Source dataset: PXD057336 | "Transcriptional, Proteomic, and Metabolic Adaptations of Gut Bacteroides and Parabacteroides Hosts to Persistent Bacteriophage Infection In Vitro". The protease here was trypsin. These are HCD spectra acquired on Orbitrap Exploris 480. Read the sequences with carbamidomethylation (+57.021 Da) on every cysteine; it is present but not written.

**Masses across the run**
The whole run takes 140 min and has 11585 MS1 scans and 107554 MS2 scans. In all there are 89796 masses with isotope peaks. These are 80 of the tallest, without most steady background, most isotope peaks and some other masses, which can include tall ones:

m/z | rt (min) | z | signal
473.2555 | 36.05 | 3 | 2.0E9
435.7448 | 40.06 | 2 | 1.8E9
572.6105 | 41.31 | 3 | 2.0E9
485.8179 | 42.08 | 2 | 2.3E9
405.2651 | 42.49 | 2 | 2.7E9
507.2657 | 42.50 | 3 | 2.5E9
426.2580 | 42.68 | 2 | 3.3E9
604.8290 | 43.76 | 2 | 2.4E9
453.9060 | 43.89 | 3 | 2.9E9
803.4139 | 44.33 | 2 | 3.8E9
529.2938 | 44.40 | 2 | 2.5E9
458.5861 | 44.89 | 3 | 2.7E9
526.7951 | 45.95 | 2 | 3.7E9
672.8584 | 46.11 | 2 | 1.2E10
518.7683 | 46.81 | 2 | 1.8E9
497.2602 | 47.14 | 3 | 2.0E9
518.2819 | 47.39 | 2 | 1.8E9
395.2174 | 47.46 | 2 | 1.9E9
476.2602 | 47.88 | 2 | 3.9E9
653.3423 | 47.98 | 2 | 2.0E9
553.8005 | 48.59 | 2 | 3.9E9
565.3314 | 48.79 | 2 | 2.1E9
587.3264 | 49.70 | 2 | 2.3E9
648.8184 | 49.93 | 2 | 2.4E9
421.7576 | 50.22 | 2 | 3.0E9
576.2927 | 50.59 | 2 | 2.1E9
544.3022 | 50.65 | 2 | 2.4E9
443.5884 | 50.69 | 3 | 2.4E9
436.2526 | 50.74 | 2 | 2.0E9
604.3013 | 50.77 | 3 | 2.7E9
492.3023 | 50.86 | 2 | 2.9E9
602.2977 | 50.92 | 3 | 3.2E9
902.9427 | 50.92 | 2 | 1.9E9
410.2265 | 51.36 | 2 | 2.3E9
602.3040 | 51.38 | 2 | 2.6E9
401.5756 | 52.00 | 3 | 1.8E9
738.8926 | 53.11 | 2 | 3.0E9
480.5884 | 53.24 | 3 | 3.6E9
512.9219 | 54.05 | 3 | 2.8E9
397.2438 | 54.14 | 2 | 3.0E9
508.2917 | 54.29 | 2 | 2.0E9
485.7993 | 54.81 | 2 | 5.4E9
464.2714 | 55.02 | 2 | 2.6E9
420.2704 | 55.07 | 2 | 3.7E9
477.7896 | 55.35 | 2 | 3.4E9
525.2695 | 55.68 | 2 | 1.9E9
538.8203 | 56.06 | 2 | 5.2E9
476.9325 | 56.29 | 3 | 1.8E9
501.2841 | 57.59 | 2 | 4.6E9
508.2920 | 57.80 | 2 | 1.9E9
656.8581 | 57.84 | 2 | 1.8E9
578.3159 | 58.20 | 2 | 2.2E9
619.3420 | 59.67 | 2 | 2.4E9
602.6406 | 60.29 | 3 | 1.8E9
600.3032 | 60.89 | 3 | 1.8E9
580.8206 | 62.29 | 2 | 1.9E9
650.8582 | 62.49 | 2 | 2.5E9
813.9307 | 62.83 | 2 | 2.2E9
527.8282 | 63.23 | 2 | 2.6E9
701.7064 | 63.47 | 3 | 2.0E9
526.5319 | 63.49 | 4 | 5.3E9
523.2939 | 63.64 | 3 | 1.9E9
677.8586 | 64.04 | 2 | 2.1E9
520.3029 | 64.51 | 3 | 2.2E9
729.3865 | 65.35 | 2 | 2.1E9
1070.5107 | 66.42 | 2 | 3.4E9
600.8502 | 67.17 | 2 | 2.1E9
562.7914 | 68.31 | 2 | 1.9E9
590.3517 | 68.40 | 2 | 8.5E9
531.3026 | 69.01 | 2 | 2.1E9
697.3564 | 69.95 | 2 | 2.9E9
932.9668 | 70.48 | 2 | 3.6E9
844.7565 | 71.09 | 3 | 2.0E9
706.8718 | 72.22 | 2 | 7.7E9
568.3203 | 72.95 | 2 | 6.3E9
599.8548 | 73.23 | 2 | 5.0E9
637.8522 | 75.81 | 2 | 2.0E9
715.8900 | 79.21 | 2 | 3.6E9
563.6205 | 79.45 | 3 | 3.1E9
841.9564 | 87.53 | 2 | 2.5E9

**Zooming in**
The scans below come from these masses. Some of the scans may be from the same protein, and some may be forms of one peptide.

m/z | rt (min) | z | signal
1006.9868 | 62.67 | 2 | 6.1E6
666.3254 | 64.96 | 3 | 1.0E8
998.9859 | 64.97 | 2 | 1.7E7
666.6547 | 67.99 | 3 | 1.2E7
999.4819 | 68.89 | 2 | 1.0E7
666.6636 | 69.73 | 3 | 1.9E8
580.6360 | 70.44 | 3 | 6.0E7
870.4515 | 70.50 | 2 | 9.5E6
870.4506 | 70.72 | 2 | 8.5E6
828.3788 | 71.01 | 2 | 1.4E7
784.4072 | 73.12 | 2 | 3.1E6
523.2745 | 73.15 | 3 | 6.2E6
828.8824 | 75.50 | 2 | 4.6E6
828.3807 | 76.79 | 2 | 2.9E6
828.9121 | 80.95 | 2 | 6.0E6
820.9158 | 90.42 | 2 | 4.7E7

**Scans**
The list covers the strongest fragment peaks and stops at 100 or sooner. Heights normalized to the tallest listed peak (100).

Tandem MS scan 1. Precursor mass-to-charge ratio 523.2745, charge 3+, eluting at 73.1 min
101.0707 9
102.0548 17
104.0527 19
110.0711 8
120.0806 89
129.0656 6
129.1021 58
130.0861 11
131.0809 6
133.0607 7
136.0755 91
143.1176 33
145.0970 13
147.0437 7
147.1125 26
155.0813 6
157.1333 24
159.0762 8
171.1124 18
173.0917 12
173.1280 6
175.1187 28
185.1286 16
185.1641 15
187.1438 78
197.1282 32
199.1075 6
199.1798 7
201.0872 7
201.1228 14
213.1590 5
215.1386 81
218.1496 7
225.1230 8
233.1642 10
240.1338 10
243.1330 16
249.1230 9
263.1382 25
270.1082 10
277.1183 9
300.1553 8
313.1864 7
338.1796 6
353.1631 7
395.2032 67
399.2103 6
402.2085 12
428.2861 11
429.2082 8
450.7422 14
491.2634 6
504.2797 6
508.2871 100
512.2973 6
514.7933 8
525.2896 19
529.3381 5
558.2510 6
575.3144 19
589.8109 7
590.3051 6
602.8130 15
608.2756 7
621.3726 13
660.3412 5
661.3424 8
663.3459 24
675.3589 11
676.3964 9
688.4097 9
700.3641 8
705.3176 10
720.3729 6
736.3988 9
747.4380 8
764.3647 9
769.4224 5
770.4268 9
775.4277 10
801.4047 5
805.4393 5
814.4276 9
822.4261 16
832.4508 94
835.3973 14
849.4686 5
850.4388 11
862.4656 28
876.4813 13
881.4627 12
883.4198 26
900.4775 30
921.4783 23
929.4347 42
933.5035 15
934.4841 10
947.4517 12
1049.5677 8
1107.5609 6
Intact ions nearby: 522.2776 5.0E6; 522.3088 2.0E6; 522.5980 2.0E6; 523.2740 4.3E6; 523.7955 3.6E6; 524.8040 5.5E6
Ranked matches:
1) ELFEKANDILGYR [99%]
Marked peaks:
102.0548 → a1
120.0806 → imm. F
136.0755 → imm. Y
175.1187 → y1
215.1386 → a2
225.1230 → b2-H2O
243.1330 → b2
338.1796 → y2
395.2032 → y3
429.2082 → internal-KAND
491.2634 → y4-NH3
508.2871 → y4
525.2896 → y9++
589.8109 → y10++
621.3726 → y5
663.3459 → y11++
700.3641 → b6-H2O
736.3988 → y6
850.4388 → y7
921.4783 → y8
929.4347 → b8-H2O
947.4517 → b8
1049.5677 → y9
Likely interfering peptide: EAYPGDIFYLHSR (3+), giving b2 201.0872, y3 399.2103, y5 675.3589, y6 822.4261, y9 1107.5609

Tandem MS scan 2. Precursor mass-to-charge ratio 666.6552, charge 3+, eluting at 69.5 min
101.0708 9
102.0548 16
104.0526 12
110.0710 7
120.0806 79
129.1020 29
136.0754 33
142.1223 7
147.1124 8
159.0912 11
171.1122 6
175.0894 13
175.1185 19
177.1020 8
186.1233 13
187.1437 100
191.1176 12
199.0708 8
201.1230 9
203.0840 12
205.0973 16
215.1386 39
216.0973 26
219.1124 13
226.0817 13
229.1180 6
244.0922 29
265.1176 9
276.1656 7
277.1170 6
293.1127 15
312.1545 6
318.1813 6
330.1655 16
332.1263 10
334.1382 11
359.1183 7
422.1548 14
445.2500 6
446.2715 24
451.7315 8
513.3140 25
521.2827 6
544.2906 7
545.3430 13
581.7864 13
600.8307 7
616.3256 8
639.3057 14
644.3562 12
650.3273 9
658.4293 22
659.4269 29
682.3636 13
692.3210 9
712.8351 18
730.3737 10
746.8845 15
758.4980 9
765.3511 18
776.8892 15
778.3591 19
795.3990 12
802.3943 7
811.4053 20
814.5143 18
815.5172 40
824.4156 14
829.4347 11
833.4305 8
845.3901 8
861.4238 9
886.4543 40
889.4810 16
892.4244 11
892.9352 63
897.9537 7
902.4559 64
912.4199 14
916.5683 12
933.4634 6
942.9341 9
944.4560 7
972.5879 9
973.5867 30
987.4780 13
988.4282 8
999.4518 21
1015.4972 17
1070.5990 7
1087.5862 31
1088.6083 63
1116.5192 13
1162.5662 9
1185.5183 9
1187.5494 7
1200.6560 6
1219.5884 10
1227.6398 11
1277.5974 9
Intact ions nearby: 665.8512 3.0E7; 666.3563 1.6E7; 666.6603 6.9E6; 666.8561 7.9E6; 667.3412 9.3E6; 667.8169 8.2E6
Ranked matches:
1) ITDIMFDGTDEDLRQTK [99%]
Marked peaks:
101.0708 → imm. Q
102.0548 → imm. E
104.0526 → imm. M
120.0806 → imm. F
129.1020 → y1-H2O
147.1124 → y1
187.1437 → a2
215.1386 → b2
312.1545 → b3-H2O
330.1655 → b3
581.7864 → y10++
639.3057 → y11++
712.8351 → y12++
778.3591 → y13++
889.4810 → y7
942.9341 → y16++
987.4780 → y8-NH3
1162.5662 → y10
1277.5974 → y11
Likely interfering peptide: FGESFDEAQFR (2+), giving y1 175.1185, b2 205.0973, b3 334.1382, y4 521.2827, y5 650.3273, y6 765.3511, y7 912.4199, y8 999.4518, y10 1185.5183

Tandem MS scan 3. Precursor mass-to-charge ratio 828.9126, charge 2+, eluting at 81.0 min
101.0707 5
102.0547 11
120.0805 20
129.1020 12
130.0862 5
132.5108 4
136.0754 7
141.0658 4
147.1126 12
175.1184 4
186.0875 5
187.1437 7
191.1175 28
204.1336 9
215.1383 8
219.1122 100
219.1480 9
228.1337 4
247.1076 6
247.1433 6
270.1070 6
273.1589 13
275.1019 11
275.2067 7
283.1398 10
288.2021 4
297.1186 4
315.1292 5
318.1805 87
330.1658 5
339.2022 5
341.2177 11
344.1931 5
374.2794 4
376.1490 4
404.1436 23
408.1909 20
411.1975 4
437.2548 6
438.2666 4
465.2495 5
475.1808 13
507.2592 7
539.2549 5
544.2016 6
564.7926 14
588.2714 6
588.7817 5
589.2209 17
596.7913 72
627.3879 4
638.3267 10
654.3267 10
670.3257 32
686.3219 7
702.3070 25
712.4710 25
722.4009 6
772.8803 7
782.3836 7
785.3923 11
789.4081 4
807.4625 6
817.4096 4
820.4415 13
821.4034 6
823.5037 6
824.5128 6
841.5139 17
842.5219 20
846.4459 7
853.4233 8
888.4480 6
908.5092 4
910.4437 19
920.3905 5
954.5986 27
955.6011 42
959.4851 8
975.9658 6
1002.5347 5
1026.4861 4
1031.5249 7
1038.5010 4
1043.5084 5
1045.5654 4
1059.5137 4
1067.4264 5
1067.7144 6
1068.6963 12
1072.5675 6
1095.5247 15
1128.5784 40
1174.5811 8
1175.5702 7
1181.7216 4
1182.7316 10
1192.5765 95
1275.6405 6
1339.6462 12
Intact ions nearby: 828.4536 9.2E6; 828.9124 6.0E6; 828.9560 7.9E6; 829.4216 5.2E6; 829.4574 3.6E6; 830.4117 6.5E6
Ranked matches:
1) AFVFPGQGAQFVGM[+15.9949]GK [99%]
Marked peaks:
101.0707 → imm. Q
120.0805 → imm. F
129.1020 → y1-H2O
130.0862 → y1-NH3
147.1126 → y1
186.0875 → internal-GQ
191.1175 → a2
204.1336 → y2
219.1122 → b2
219.1480 → internal-FV-CO
247.1433 → internal-FV
283.1398 → internal-PGQ
318.1805 → b3
344.1931 → y4-CH4SO
408.1909 → y4
411.1975 → internal-PGQGA
437.2548 → a4
465.2495 → b4
507.2592 → y5
539.2549 → internal-PGQGAQ
564.7926 → y12-CH4SO++
596.7913 → y12++
638.3267 → y13-CH4SO++
654.3267 → y6
670.3257 → y13++
782.3836 → y7
846.4459 → y9-CH4SO
853.4233 → y8
910.4437 → y9
1031.5249 → y11-CH4SO
1038.5010 → y10
1095.5247 → y11
1128.5784 → y12-CH4SO
1192.5765 → y12
1275.6405 → y13-CH4SO
1339.6462 → y13

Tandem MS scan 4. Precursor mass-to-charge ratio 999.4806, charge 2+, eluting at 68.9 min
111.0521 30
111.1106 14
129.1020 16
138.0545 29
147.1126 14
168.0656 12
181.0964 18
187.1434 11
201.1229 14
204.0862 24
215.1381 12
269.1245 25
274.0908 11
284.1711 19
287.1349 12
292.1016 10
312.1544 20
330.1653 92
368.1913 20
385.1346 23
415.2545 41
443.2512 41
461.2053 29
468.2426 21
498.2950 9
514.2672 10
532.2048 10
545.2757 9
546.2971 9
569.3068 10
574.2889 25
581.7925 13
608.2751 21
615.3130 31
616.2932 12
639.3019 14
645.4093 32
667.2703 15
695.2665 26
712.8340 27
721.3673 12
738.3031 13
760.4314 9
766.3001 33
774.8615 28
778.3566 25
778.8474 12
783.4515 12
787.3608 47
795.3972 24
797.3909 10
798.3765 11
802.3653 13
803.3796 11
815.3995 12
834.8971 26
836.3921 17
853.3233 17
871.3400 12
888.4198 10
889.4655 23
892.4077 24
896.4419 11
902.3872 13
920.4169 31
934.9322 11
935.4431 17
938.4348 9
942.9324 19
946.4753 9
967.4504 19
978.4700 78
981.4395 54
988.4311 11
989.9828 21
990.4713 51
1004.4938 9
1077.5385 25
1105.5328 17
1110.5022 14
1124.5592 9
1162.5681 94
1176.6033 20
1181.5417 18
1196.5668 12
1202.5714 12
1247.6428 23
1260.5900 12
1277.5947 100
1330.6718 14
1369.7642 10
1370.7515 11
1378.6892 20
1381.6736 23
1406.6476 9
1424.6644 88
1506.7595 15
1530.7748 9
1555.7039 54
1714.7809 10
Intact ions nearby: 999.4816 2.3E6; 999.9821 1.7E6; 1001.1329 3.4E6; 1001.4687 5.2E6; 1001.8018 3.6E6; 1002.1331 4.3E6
Same neutral mass as scan 2, in a different charge state. Shared peaks include scan 2's y7, y10, y10++, y11, y11++, y12++, y13++ and y16++.
Ranked matches:
1) ITDIMFDGTDEDLRQTK [99%]
Marked peaks:
129.1020 → y1-H2O
147.1126 → y1
187.1434 → a2
215.1381 → b2
312.1544 → b3-H2O
330.1653 → b3
415.2545 → a4
443.2512 → b4
461.2053 → internal-TDIM
546.2971 → a5
574.2889 → b5
581.7925 → y10++
639.3019 → y11++
645.4093 → y5
712.8340 → y12++
721.3673 → b6
760.4314 → y6
778.3566 → y13++
834.8971 → y14++
836.3921 → b7
889.4655 → y7
892.4077 → y15++
942.9324 → y16++
990.4713 → p-H2O++
1004.4938 → y8
1105.5328 → y9
1162.5681 → y10
1277.5947 → y11
1406.6476 → y12-H2O
1424.6644 → y12
1555.7039 → y13

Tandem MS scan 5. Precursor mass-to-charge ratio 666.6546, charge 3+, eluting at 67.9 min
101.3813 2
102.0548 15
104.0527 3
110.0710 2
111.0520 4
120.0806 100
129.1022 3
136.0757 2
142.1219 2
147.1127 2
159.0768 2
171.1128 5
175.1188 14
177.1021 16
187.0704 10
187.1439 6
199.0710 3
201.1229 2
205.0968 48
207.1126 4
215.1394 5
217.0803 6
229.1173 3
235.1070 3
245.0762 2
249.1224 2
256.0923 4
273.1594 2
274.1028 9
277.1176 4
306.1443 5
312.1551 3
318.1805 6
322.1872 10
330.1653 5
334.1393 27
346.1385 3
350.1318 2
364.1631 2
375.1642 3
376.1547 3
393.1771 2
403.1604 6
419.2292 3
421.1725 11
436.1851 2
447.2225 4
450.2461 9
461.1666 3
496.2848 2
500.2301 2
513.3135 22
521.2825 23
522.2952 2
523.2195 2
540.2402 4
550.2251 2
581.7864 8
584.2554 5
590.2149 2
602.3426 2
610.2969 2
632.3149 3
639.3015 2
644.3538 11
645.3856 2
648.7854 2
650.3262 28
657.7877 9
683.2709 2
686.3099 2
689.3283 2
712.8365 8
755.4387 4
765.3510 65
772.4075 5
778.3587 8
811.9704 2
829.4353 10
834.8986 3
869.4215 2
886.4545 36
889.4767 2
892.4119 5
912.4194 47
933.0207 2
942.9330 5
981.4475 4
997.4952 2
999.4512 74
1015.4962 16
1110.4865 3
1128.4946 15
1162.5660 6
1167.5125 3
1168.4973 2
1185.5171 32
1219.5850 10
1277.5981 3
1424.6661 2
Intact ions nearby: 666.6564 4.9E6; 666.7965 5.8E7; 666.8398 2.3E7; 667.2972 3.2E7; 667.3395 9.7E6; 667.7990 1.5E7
Same precursor as scan 2, but 2 min earlier. The peaks in common include scan 2's y7, y10, y10++, y11, y11++, y12++, y13++ and y16++.
Ranked matches:
1) ITDIMFDGTDEDLRQTK [99%]
Marked peaks:
102.0548 → imm. E
104.0527 → imm. M
120.0806 → imm. F
129.1022 → y1-H2O
147.1127 → y1
187.1439 → a2
215.1394 → b2
312.1551 → b3-H2O
330.1653 → b3
581.7864 → y10++
639.3015 → y11++
712.8365 → y12++
778.3587 → y13++
834.8986 → y14++
889.4767 → y7
892.4119 → y15++
942.9330 → y16++
1162.5660 → y10
1277.5981 → y11
1424.6661 → y12
Likely interfering peptide: FGESFDEAQFR (2+), giving y1 175.1188, b2 205.0968, y2 322.1872, b3 334.1393, b4 421.1725, y3 450.2461, y4 521.2825, y5 650.3262, b6 683.2709, y6 765.3510, y7 912.4194, y8 999.4512, y9 1128.4946, y10 1185.5171

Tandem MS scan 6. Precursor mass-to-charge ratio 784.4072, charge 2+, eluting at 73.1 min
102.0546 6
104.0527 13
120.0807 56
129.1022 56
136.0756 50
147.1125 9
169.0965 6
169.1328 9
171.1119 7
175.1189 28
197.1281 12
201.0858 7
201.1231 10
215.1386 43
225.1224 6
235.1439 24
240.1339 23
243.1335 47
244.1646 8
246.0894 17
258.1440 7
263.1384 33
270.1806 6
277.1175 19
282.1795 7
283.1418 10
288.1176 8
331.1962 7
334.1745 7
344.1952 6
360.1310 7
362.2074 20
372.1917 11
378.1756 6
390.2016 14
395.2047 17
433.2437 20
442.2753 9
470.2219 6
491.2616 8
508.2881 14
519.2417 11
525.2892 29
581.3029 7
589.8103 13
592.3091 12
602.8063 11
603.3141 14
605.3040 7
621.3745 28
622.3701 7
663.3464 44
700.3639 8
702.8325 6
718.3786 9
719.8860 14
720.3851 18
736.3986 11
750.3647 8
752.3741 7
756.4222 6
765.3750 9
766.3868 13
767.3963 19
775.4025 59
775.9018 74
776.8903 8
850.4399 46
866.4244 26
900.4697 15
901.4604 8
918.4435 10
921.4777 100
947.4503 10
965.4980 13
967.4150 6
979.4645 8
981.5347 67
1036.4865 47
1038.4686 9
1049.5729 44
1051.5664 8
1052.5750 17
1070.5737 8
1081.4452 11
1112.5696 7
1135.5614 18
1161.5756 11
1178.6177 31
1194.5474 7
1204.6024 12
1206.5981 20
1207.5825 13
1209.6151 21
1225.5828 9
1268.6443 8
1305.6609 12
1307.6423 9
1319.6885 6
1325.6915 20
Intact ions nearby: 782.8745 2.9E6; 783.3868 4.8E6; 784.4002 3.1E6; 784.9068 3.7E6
The same neutral mass as scan 1, in a different charge state and at about the same time. The peaks in common include scan 1's y5, y6, y7, y8, y9, y9++, y10++ and y11++.
Ranked matches:
1) ELFEKANDILGYR [99%]
Marked peaks:
102.0546 → a1
120.0807 → imm. F
136.0756 → imm. Y
171.1119 → internal-LG
175.1189 → y1
215.1386 → a2
225.1224 → b2-H2O
240.1339 → internal-EK-H2O
243.1335 → b2
258.1440 → internal-EK
277.1175 → internal-FE
334.1745 → internal-LGY
362.2074 → a3
372.1917 → b3-H2O
378.1756 → y3-NH3
390.2016 → b3
395.2047 → y3
491.2616 → y4-NH3
508.2881 → y4
519.2417 → b4
525.2892 → y9++
581.3029 → y10-NH3++
589.8103 → y10++
621.3745 → y5
663.3464 → y11++
700.3639 → b6-H2O
718.3786 → b6
719.8860 → y12++
720.3851 → y12++ M+1
736.3986 → y6
775.4025 → p-H2O++
775.9018 → p-NH3++
850.4399 → y7
921.4777 → y8
947.4503 → b8
1049.5729 → y9
1178.6177 → y10
1325.6915 → y11

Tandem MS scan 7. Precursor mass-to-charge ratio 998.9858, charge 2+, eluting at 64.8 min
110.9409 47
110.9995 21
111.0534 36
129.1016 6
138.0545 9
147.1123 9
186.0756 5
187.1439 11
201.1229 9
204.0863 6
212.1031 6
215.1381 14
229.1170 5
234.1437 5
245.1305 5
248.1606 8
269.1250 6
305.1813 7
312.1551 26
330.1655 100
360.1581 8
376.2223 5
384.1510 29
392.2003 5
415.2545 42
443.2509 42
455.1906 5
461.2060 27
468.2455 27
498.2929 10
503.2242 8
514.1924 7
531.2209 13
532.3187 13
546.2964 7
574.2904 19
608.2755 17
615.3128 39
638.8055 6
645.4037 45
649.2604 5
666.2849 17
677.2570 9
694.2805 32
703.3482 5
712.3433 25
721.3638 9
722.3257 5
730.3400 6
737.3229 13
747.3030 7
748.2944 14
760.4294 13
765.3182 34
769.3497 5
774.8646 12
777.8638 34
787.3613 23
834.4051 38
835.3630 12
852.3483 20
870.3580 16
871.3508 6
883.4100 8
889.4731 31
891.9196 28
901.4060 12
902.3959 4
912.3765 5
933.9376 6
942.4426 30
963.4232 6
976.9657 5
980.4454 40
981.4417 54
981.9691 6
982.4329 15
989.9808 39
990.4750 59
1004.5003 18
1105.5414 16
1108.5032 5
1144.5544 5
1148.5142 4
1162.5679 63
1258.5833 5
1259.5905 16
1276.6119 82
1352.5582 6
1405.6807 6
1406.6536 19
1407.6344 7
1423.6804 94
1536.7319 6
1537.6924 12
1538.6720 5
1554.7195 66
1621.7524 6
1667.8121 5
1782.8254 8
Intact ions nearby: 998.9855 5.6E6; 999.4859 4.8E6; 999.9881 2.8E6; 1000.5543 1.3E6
Ranked matches:
1) ITDIMFNGTDEDLRQTK [99%]
Marked peaks:
129.1016 → y1-H2O
147.1123 → y1
187.1439 → a2
201.1229 → internal-DI-CO
215.1381 → b2
229.1170 → internal-DI
245.1305 → internal-IM
248.1606 → y2
312.1551 → b3-H2O
330.1655 → b3
360.1581 → internal-DIM
376.2223 → y3
392.2003 → internal-IMF
415.2545 → a4
443.2509 → b4
461.2060 → internal-TDIM
532.3187 → y4
546.2964 → a5
574.2904 → b5
638.8055 → y11++
645.4037 → y5
703.3482 → b6-H2O
712.3433 → y12++
721.3638 → b6
760.4294 → y6
769.3497 → y13-NH3++
777.8638 → y13++
834.4051 → y14++
883.4100 → y15-NH3++
889.4731 → y7
891.9196 → y15++
933.9376 → y16-NH3++
942.4426 → y16++
989.9808 → p-H2O++
990.4750 → p-NH3++
1004.5003 → y8
1105.5414 → y9
1108.5032 → b10
1144.5544 → y10-H2O
1162.5679 → y10
1259.5905 → y11-NH3
1276.6119 → y11
1352.5582 → b12
1405.6807 → y12-H2O
1406.6536 → y12-NH3
1423.6804 → y12
1537.6924 → y13-NH3
1554.7195 → y13
1621.7524 → b14
1667.8121 → y14
1782.8254 → y15

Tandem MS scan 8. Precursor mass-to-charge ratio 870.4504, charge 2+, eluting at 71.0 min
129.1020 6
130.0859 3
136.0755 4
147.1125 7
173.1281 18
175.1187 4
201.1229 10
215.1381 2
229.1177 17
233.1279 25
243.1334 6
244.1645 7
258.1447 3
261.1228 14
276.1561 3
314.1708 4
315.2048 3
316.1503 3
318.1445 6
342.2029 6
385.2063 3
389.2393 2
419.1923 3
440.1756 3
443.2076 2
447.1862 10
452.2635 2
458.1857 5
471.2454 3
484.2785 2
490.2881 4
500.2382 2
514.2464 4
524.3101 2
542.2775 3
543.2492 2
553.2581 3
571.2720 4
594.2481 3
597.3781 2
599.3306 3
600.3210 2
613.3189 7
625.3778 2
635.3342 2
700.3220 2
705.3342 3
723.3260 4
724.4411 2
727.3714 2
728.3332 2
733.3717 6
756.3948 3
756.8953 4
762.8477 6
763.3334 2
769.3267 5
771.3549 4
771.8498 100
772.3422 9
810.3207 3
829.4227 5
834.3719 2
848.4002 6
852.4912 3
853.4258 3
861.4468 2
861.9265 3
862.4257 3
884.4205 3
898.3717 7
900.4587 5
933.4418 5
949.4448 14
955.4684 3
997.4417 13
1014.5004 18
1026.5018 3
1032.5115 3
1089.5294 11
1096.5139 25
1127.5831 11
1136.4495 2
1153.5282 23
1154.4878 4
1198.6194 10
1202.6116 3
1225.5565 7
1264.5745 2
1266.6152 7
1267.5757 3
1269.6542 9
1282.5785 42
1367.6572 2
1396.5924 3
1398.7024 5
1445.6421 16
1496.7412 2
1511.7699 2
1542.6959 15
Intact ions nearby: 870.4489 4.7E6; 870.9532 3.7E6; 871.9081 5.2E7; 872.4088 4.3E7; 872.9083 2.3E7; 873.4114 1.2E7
Ranked matches:
1) VELEAAINATEFHAPK [99%]
Marked peaks:
129.1020 → y1-H2O
130.0859 → y1-NH3
147.1125 → y1
201.1229 → a2
229.1177 → b2
244.1645 → y2
314.1708 → internal-LEA
315.2048 → y3
342.2029 → b3
385.2063 → internal-LEAA
452.2635 → y4
471.2454 → b4
542.2775 → b5
599.3306 → y5
613.3189 → b6
635.3342 → y12++
756.3948 → y14++
756.8953 → y14++ M+1
829.4227 → y7
861.4468 → p-H2O++
861.9265 → p-NH3++
862.4257 → p-NH3++ M+1
900.4587 → y8
1014.5004 → y9
1127.5831 → y10
1198.6194 → y11
1269.6542 → y12
1398.7024 → y13
1496.7412 → b14
1511.7699 → y14
Likely interfering peptide: GTDTTIGVVEGM[+15.9949]QFDR (2+), giving y1 175.1187, y6 769.3267, y7 898.3717, y8 997.4417, y9 1096.5139, y10 1153.5282, y11 1266.6152, y12 1367.6572

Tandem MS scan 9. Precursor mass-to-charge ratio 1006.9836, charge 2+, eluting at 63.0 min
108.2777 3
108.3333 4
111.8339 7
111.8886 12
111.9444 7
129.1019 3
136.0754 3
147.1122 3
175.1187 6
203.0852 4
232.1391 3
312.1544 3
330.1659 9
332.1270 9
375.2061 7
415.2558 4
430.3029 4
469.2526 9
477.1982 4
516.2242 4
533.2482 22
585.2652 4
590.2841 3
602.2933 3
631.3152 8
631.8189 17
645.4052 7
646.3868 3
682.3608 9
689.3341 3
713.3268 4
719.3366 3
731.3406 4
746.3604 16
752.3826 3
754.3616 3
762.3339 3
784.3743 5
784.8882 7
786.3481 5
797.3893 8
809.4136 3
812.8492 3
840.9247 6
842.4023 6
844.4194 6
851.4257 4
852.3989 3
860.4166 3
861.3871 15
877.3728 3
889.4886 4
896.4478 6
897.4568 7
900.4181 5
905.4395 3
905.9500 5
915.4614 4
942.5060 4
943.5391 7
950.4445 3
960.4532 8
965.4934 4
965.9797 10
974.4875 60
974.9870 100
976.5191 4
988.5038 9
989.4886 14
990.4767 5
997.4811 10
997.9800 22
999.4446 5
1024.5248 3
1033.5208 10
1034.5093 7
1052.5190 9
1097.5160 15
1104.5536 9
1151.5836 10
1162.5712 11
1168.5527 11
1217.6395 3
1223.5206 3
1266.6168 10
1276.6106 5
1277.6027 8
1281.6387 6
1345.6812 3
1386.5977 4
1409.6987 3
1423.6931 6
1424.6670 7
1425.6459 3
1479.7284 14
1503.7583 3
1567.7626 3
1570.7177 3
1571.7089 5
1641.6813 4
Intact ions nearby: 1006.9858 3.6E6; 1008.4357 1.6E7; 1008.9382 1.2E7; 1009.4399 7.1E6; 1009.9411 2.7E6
Against scan 7, this peptide measures about 16.00 Da heavier. The peaks in common include that scan's b3, y1, y5, y7, y10, y11 and y12. Shifted by that mass, divided by the ion's charge: scan 7's b5 to 590.2841, y13 to 1570.7177, y14++ to 842.4023, y16++ to 950.4445.
Ranked matches:
1) ITDIM[+15.9949]FNGTDEDLRQTK [90%]
Marked peaks:
129.1019 → y1-H2O
147.1122 → y1
312.1544 → b3-H2O
330.1659 → b3
590.2841 → b5
645.4052 → y5
719.3366 → b6-H2O
842.4023 → y14++
889.4886 → y7
950.4445 → y16++
974.9870 → p-CH4SO++
997.9800 → p-H2O++
1162.5712 → y10
1276.6106 → y11
1423.6931 → y12
1570.7177 → y13
1571.7089 → y13 M+1
Likely interfering peptide: MAELGTQLAHVDGGVPNM[+15.9949]R (2+), giving y1 175.1187, b2 203.0852, b3 332.1270, y4 533.2482, b7 731.3406, y7 746.3604, b8 844.4194, y8 861.3871, b9 915.4614, y9 960.4532, b10 1052.5190, y10 1097.5160, b11 1151.5836, y11 1168.5527, b12 1266.6168, y12 1281.6387, y13 1409.6987, b15 1479.7284, y15 1567.7626

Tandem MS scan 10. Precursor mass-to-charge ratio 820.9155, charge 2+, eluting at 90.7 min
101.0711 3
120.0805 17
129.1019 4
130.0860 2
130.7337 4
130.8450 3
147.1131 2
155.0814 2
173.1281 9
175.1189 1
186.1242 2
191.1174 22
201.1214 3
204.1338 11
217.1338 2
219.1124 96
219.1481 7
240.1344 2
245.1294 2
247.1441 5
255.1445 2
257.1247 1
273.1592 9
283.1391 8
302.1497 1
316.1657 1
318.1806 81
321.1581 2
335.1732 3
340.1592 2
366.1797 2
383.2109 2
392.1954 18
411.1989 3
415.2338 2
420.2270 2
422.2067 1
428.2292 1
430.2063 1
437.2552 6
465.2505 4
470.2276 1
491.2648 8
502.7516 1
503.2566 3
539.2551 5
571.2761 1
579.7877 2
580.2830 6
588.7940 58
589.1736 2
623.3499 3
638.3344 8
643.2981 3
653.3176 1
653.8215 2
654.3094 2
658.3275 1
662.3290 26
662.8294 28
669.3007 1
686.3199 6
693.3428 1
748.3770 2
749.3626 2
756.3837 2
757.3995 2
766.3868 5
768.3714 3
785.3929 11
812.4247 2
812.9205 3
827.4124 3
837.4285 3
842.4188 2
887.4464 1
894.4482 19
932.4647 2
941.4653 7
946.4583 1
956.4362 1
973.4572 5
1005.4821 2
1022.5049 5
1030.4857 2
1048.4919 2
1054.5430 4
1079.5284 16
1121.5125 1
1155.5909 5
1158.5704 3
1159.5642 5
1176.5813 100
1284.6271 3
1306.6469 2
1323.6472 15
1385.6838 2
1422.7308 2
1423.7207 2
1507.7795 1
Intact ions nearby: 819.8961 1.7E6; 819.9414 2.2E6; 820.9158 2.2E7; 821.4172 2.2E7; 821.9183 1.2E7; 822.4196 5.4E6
Against scan 3, the neutral mass is about 15.99 Da lighter. The peaks in common include that scan's b2, b3, b4, y1 and y2. Shifted by that mass: scan 3's y4 to 392.1954, y5 to 491.2648, y6 to 638.3344, y7 to 766.3868, y8 to 837.4285.
Ranked matches:
1) AFVFPGQGAQFVGMGK [99%]
Marked peaks:
101.0711 → imm. Q
120.0805 → imm. F
129.1019 → y1-H2O
130.0860 → y1-NH3
147.1131 → y1
155.0814 → internal-PG
186.1242 → y2-H2O
191.1174 → a2
204.1338 → y2
217.1338 → internal-FP-CO
219.1124 → b2
219.1481 → internal-FV-CO
245.1294 → internal-FP
247.1441 → internal-FV
257.1247 → internal-QGA
283.1391 → internal-PGQ
302.1497 → internal-FPG
318.1806 → b3
335.1732 → y3
340.1592 → internal-PGQG
392.1954 → y4
411.1989 → internal-PGQGA
430.2063 → internal-FPGQ
437.2552 → a4
465.2505 → b4
491.2648 → y5
539.2551 → internal-PGQGAQ
580.2830 → y12-NH3++
588.7940 → y12++
638.3344 → y6
653.8215 → y13-NH3++
662.3290 → y13++
662.8294 → y13++ M+1
749.3626 → y7-NH3
766.3868 → y7
785.3929 → y15++
837.4285 → y8
894.4482 → y9
1005.4821 → y10-NH3
1022.5049 → y10
1079.5284 → y11
1159.5642 → y12-NH3
1176.5813 → y12
1306.6469 → b13
1323.6472 → y13
1422.7308 → y14

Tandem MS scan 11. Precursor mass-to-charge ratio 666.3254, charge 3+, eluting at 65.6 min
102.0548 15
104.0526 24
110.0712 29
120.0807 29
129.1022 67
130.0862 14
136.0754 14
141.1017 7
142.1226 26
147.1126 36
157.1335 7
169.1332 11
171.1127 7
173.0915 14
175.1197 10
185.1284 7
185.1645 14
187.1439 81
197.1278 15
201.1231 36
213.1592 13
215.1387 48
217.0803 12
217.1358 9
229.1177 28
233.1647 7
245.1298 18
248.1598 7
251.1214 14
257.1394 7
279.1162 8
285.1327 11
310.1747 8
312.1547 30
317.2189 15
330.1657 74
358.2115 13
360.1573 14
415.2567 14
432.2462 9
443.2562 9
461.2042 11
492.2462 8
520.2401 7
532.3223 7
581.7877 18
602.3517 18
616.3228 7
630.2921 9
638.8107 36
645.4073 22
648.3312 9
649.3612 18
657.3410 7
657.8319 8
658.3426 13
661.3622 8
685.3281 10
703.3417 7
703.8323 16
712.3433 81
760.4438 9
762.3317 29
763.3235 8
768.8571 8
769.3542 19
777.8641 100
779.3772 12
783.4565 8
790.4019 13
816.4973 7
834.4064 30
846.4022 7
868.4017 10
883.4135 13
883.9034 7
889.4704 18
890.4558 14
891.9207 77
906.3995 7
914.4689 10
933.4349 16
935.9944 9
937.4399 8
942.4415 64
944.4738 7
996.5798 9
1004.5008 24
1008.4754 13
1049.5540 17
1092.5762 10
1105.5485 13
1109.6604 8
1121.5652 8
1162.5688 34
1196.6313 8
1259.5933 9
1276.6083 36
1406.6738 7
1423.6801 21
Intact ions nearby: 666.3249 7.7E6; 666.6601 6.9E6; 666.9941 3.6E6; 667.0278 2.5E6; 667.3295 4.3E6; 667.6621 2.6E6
Same neutral mass as scan 7, at another charge. Shared peaks include scan 7's y11, y11++, y12, y12++, y13++, y14++, y15++ and y16++.
Ranked matches:
1) ITDIMFNGTDEDLRQTK [99%]
Marked peaks:
102.0548 → imm. E
104.0526 → imm. M
120.0807 → imm. F
129.1022 → y1-H2O
130.0862 → y1-NH3
147.1126 → y1
187.1439 → a2
197.1278 → b2-H2O
201.1231 → internal-DI-CO
215.1387 → b2
217.0803 → internal-TD
217.1358 → internal-IM-CO
229.1177 → internal-DI
245.1298 → internal-IM
248.1598 → y2
251.1214 → internal-MF-CO
279.1162 → internal-MF
312.1547 → b3-H2O
330.1657 → b3
358.2115 → y3-H2O
360.1573 → internal-DIM
461.2042 → internal-TDIM
532.3223 → y4
581.7877 → y10++
630.2921 → y11-NH3++
638.8107 → y11++
645.4073 → y5
703.3417 → b6-H2O
703.8323 → y12-NH3++
712.3433 → y12++
768.8571 → y13-H2O++
769.3542 → y13-NH3++
777.8641 → y13++
834.4064 → y14++
883.4135 → y15-NH3++
889.4704 → y7
891.9207 → y15++
933.4349 → y16-H2O++
942.4415 → y16++
1004.5008 → y8
1105.5485 → y9
1162.5688 → y10
1259.5933 → y11-NH3
1276.6083 → y11
1423.6801 → y12

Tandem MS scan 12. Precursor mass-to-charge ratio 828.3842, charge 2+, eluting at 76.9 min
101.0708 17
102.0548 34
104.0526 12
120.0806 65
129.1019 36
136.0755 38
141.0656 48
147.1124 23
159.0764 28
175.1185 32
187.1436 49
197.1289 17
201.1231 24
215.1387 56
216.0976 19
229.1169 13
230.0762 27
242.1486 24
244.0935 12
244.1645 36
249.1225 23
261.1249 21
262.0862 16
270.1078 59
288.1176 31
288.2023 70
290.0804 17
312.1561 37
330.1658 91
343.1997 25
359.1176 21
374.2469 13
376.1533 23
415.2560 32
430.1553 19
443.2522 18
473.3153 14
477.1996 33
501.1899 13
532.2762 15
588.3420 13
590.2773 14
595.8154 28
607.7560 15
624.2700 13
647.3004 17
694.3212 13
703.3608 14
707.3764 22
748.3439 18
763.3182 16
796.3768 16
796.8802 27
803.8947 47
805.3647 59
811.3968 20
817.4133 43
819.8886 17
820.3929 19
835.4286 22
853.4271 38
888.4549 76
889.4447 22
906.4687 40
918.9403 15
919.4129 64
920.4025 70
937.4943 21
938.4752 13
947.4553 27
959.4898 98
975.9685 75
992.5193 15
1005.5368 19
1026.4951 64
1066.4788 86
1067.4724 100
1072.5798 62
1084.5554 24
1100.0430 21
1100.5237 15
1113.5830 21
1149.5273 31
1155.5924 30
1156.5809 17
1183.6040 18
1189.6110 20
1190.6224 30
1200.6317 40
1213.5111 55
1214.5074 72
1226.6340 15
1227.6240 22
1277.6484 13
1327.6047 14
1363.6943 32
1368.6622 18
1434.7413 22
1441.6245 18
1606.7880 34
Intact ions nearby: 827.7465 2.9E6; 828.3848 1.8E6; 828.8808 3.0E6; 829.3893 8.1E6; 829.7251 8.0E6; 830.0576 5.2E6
Relative to scan 9, the neutral mass is about 357.20 Da lighter. Shared peaks include scan 9's b3 and b5. Shifted by that mass: that scan's y5 to 288.2023 (y2 here), y7 to 532.2762 (y4 here), y10 to 805.3647 (y7 here), y11 to 919.4129 (y8 here), y12 to 1066.4788 (y9 here).
Ranked matches:
1) ITDIM[+15.9949]FNGTDEDLR [99%]
Marked peaks:
102.0548 → imm. E
104.0526 → imm. M
120.0806 → imm. F
175.1185 → y1
187.1436 → a2
197.1289 → b2-H2O
215.1387 → b2
288.2023 → y2
312.1561 → b3-H2O
330.1658 → b3
376.1533 → internal-DIM[+15.9949]
415.2560 → a4
443.2522 → b4
477.1996 → internal-TDIM[+15.9949]
532.2762 → y4
590.2773 → b5
647.3004 → y5
748.3439 → y6
763.3182 → y13-NH3++
796.3768 → p-CH4SO++
796.8802 → p-CH4SO++ M+1
805.3647 → y7
919.4129 → y8
1066.4788 → y9
1213.5111 → y10
1214.5074 → y10 M+1
1441.6245 → y12
Likely interfering peptide: GAITPNSSQTTFSPTGVQTSLQMK (3+), giving y1 147.1124, b3 242.1486, b4 343.1997, y6 707.3764, y7 835.4286

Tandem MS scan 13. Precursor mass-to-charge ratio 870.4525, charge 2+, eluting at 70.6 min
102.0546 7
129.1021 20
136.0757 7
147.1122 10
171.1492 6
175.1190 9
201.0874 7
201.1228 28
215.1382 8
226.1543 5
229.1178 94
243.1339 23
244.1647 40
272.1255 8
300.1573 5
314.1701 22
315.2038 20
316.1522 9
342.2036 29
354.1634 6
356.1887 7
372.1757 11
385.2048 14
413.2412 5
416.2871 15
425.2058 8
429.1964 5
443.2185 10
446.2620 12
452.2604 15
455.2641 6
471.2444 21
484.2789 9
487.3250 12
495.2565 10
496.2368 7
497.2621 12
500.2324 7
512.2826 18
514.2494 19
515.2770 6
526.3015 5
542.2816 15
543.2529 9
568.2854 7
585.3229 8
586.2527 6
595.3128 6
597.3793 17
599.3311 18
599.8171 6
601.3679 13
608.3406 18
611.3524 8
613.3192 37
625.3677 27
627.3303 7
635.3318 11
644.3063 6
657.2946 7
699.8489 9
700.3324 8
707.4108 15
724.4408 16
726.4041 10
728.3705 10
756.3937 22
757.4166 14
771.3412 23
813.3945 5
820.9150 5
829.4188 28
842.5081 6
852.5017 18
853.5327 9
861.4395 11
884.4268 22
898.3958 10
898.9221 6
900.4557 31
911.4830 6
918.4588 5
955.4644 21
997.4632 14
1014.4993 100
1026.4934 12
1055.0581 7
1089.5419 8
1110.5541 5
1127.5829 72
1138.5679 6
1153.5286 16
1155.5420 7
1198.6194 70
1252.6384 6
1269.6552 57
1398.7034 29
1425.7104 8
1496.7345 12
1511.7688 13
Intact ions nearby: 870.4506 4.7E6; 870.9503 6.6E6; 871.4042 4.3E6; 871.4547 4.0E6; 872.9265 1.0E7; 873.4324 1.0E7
The same precursor as scan 8 and at about the same time. Shared peaks include scan 8's y9, y10, y11, y12, y12++, y13, y14 and y14++.
Ranked matches:
1) VELEAAINATEFHAPK [99%]
Marked peaks:
102.0546 → imm. E
129.1021 → y1-H2O
147.1122 → y1
201.0874 → internal-EA
201.1228 → a2
215.1382 → internal-EL-CO
226.1543 → y2-H2O
229.1178 → b2
243.1339 → internal-EL
244.1647 → y2
272.1255 → internal-EAA
314.1701 → internal-LEA
315.2038 → y3
342.2036 → b3
354.1634 → internal-ELE-H2O
372.1757 → internal-ELE
385.2048 → internal-LEAA
452.2604 → y4
471.2444 → b4
542.2816 → b5
585.3229 → a6
595.3128 → b6-H2O
599.3311 → y5
599.8171 → y11++
613.3192 → b6
635.3318 → y12++
699.8489 → y13++
726.4041 → b7
728.3705 → y6
756.3937 → y14++
820.9150 → y15++
829.4188 → y7
861.4395 → p-H2O++
900.4557 → y8
911.4830 → b9
997.4632 → y9-NH3
1014.4993 → y9
1110.5541 → y10-NH3
1127.5829 → y10
1198.6194 → y11
1252.6384 → y12-NH3
1269.6552 → y12
1398.7034 → y13
1425.7104 → b13
1496.7345 → b14
1511.7688 → y14

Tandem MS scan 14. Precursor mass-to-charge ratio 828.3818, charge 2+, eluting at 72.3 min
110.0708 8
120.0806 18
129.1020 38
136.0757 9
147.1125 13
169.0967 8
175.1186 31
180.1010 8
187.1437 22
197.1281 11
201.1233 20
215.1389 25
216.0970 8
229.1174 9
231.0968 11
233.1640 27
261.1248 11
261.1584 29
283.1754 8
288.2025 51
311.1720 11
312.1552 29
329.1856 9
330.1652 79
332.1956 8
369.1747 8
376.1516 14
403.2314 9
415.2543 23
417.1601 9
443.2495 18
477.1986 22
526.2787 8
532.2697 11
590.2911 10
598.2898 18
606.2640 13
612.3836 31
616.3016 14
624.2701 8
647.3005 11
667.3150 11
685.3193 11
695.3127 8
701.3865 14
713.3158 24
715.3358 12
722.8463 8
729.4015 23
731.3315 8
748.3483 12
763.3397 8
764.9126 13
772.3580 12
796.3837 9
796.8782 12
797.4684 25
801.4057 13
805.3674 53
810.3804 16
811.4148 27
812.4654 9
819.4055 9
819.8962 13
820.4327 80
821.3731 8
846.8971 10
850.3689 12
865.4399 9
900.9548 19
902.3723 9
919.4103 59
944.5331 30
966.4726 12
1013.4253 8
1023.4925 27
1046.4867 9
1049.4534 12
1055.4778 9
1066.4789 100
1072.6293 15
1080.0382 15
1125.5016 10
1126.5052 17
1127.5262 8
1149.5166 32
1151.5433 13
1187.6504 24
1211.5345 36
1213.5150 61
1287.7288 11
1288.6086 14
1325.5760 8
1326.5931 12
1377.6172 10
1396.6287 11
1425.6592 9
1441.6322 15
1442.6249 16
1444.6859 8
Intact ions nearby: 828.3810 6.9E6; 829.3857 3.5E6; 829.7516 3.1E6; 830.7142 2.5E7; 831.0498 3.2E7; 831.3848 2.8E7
Same precursor as scan 12, but 5 min earlier. Recurring here: that scan's y4, y5, y6, y7, y8, y9, y10 and y12.
Ranked matches:
1) ITDIM[+15.9949]FNGTDEDLR [99%]
Marked peaks:
120.0806 → imm. F
175.1186 → y1
187.1437 → a2
197.1281 → b2-H2O
215.1389 → b2
288.2025 → y2
312.1552 → b3-H2O
330.1652 → b3
376.1516 → internal-DIM[+15.9949]
403.2314 → y3
415.2543 → a4
443.2495 → b4
477.1986 → internal-TDIM[+15.9949]
532.2697 → y4
647.3005 → y5
748.3483 → y6
796.3837 → p-CH4SO++
796.8782 → p-CH4SO++ M+1
805.3674 → y7
919.4103 → y8
1049.4534 → y9-NH3
1066.4789 → y9
1149.5166 → y10-CH4SO
1213.5150 → y10
1326.5931 → y11
1441.6322 → y12
1442.6249 → y12 M+1
Likely interfering peptide: FLANPTYSWDNSNK (2+), giving y1 147.1125, b2 261.1584, b3 332.1956, y6 763.3397, y7 850.3689, y8 1013.4253, y10 1211.5345, y11 1325.5760

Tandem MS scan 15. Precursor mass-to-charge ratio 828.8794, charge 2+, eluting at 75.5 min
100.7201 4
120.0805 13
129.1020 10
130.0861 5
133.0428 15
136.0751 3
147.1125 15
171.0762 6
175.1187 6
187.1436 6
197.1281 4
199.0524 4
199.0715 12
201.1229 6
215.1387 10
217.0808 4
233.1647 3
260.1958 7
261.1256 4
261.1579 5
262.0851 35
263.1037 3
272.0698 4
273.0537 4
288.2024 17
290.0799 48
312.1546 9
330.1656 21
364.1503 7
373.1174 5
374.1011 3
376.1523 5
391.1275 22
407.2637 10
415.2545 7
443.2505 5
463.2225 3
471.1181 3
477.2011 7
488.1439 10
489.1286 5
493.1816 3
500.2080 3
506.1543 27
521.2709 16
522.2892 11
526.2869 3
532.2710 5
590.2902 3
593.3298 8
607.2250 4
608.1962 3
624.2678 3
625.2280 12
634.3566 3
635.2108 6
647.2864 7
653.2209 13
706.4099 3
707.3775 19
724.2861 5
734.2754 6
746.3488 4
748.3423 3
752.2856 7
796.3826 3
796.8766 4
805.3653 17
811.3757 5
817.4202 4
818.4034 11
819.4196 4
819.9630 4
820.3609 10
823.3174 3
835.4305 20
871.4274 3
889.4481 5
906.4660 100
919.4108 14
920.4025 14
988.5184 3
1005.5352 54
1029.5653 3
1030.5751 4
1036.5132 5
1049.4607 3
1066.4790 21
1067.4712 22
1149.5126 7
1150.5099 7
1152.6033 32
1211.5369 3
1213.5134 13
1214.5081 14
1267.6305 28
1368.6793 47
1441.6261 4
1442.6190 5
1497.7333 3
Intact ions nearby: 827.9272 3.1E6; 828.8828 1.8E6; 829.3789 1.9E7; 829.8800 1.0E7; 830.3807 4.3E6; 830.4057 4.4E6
Ranked matches:
1) ITDIM[+15.9949]FNGTDEDLR via the M+1 peak [70%]
2) ITDIM[+15.9949]FDGTDEDLR [20%]
More than one peptide fits the precursor and some of the fragments.
Marked peaks, taking the likeliest candidate:
120.0805 → imm. F
175.1187 → y1
187.1436 → a2
197.1281 → b2-H2O
215.1387 → b2
288.2024 → y2
312.1546 → b3-H2O
330.1656 → b3
415.2545 → a4
443.2505 → b4
526.2869 → b5-CH4SO
532.2710 → y4
590.2902 → b5
748.3423 → y6
796.3826 → p-CH4SO++
805.3653 → y7
919.4108 → y8
1049.4607 → y9-NH3
1066.4790 → y9
1149.5126 → y10-CH4SO
1150.5099 → y10-CH4SO M+1
1213.5134 → y10
1214.5081 → y10 M+1
1441.6261 → y12
1442.6190 → y12 M+1
Likely interfering peptide: CETDFVAQNADFIK (2+), giving y1 147.1125, y2 260.1958, b2 290.0799, b3 391.1275, y3 407.2637, b4 506.1543, y4 522.2892, y5 593.3298, b5 653.2209, b6 752.2856, y7 835.4305, y8 906.4660, y9 1005.5352, y10 1152.6033, y11 1267.6305, y12 1368.6793

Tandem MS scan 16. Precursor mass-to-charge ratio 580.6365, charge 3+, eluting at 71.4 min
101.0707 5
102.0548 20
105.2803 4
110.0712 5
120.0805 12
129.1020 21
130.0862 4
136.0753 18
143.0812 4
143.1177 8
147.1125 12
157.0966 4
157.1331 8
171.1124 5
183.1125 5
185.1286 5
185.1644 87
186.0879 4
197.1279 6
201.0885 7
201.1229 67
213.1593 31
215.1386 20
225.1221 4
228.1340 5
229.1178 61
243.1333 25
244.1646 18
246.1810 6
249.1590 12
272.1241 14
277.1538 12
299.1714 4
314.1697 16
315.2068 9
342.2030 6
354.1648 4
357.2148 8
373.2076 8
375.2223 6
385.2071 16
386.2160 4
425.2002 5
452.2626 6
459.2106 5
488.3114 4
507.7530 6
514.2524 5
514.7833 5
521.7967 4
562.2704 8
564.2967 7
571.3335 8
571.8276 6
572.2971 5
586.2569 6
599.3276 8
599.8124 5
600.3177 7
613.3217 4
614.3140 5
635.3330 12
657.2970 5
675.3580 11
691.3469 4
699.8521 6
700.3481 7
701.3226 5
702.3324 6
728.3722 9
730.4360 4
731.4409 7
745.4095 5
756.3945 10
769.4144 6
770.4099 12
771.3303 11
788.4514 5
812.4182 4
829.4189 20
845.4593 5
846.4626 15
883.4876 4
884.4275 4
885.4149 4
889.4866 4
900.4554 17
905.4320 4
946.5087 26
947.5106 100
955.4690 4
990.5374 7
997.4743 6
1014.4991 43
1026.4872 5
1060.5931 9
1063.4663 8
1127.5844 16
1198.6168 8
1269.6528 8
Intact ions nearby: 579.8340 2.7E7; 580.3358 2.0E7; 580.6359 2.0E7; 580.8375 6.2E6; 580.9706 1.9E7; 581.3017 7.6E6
The same neutral mass as scan 8, in a different charge state and at about the same time. The peaks in common include that scan's y7, y8, y9, y10, y11, y12, y12++ and y14++.
Ranked matches:
1) VELEAAINATEFHAPK [99%]
Marked peaks:
102.0548 → imm. E
110.0712 → imm. H
120.0805 → imm. F
129.1020 → y1-H2O
130.0862 → y1-NH3
147.1125 → y1
201.1229 → a2
229.1178 → b2
244.1646 → y2
272.1241 → internal-EAA
299.1714 → internal-AIN
314.1697 → internal-LEA
315.2068 → y3
342.2030 → b3
385.2071 → internal-LEAA
452.2626 → y4
507.7530 → y9++
564.2967 → y10++
599.3276 → y5
599.8124 → y11++
600.3177 → y11++ M+1
613.3217 → b6
635.3330 → y12++
691.3469 → y13-NH3++
699.8521 → y13++
700.3481 → y13++ M+1
728.3722 → y6
756.3945 → y14++
829.4189 → y7
900.4554 → y8
997.4743 → y9-NH3
1014.4991 → y9
1127.5844 → y10
1198.6168 → y11
1269.6528 → y12
Likely interfering peptide: VITDELIEVK (2+), giving b2 213.1593, y2 246.1810, y3 375.2223, y6 730.4360, y7 845.4593, y8 946.5087

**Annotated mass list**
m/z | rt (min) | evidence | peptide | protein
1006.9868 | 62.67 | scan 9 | ITDIM[+15.9949]FNGTDEDLRQTK | Malonyl CoA-acyl carrier protein transacylase (A0A139KN53)
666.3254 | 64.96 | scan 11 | ITDIMFNGTDEDLRQTK | Malonyl CoA-acyl carrier protein transacylase (A0A139KN53)
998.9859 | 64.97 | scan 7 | ITDIMFNGTDEDLRQTK | Malonyl CoA-acyl carrier protein transacylase (A0A139KN53)
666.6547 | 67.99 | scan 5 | ITDIMFDGTDEDLRQTK | Malonyl CoA-acyl carrier protein transacylase (A0A139KN53) (or a close relative)
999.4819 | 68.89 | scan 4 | ITDIMFDGTDEDLRQTK | Malonyl CoA-acyl carrier protein transacylase (A0A139KN53) (or a close relative)
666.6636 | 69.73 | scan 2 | ITDIMFDGTDEDLRQTK | Malonyl CoA-acyl carrier protein transacylase (A0A139KN53) (or a close relative)
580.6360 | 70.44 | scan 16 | VELEAAINATEFHAPK | a variant or close relative of Malonyl CoA-acyl carrier protein transacylase (A0A139KN53)
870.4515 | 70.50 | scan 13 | VELEAAINATEFHAPK | a variant or close relative of Malonyl CoA-acyl carrier protein transacylase (A0A139KN53)
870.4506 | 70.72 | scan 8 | VELEAAINATEFHAPK | a variant or close relative of Malonyl CoA-acyl carrier protein transacylase (A0A139KN53)
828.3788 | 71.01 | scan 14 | ITDIM[+15.9949]FNGTDEDLR | Malonyl CoA-acyl carrier protein transacylase (A0A139KN53)
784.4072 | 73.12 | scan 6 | ELFEKANDILGYR | Malonyl CoA-acyl carrier protein transacylase (A0A139KN53)
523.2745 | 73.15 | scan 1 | ELFEKANDILGYR | Malonyl CoA-acyl carrier protein transacylase (A0A139KN53)
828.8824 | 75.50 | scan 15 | ITDIM[+15.9949]FNGTDEDLR via the M+1 peak (uncertain) | Malonyl CoA-acyl carrier protein transacylase (A0A139KN53), if the peptide is right
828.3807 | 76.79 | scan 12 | ITDIM[+15.9949]FNGTDEDLR | Malonyl CoA-acyl carrier protein transacylase (A0A139KN53)
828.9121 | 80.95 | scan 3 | AFVFPGQGAQFVGM[+15.9949]GK | Malonyl CoA-acyl carrier protein transacylase (A0A139KN53)
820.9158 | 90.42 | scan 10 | AFVFPGQGAQFVGMGK | Malonyl CoA-acyl carrier protein transacylase (A0A139KN53)

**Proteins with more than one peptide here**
- Scans 1, 2, 3, 4, 5, 6, 7, 8, 9, 10, 11, 12, 13, 14 and 16: 6 peptides of Malonyl CoA-acyl carrier protein transacylase (HMPREF2531_05406, A0A139KN53, Bacteroides intestinalis) or of its close relatives. Scan 15 may belong here too.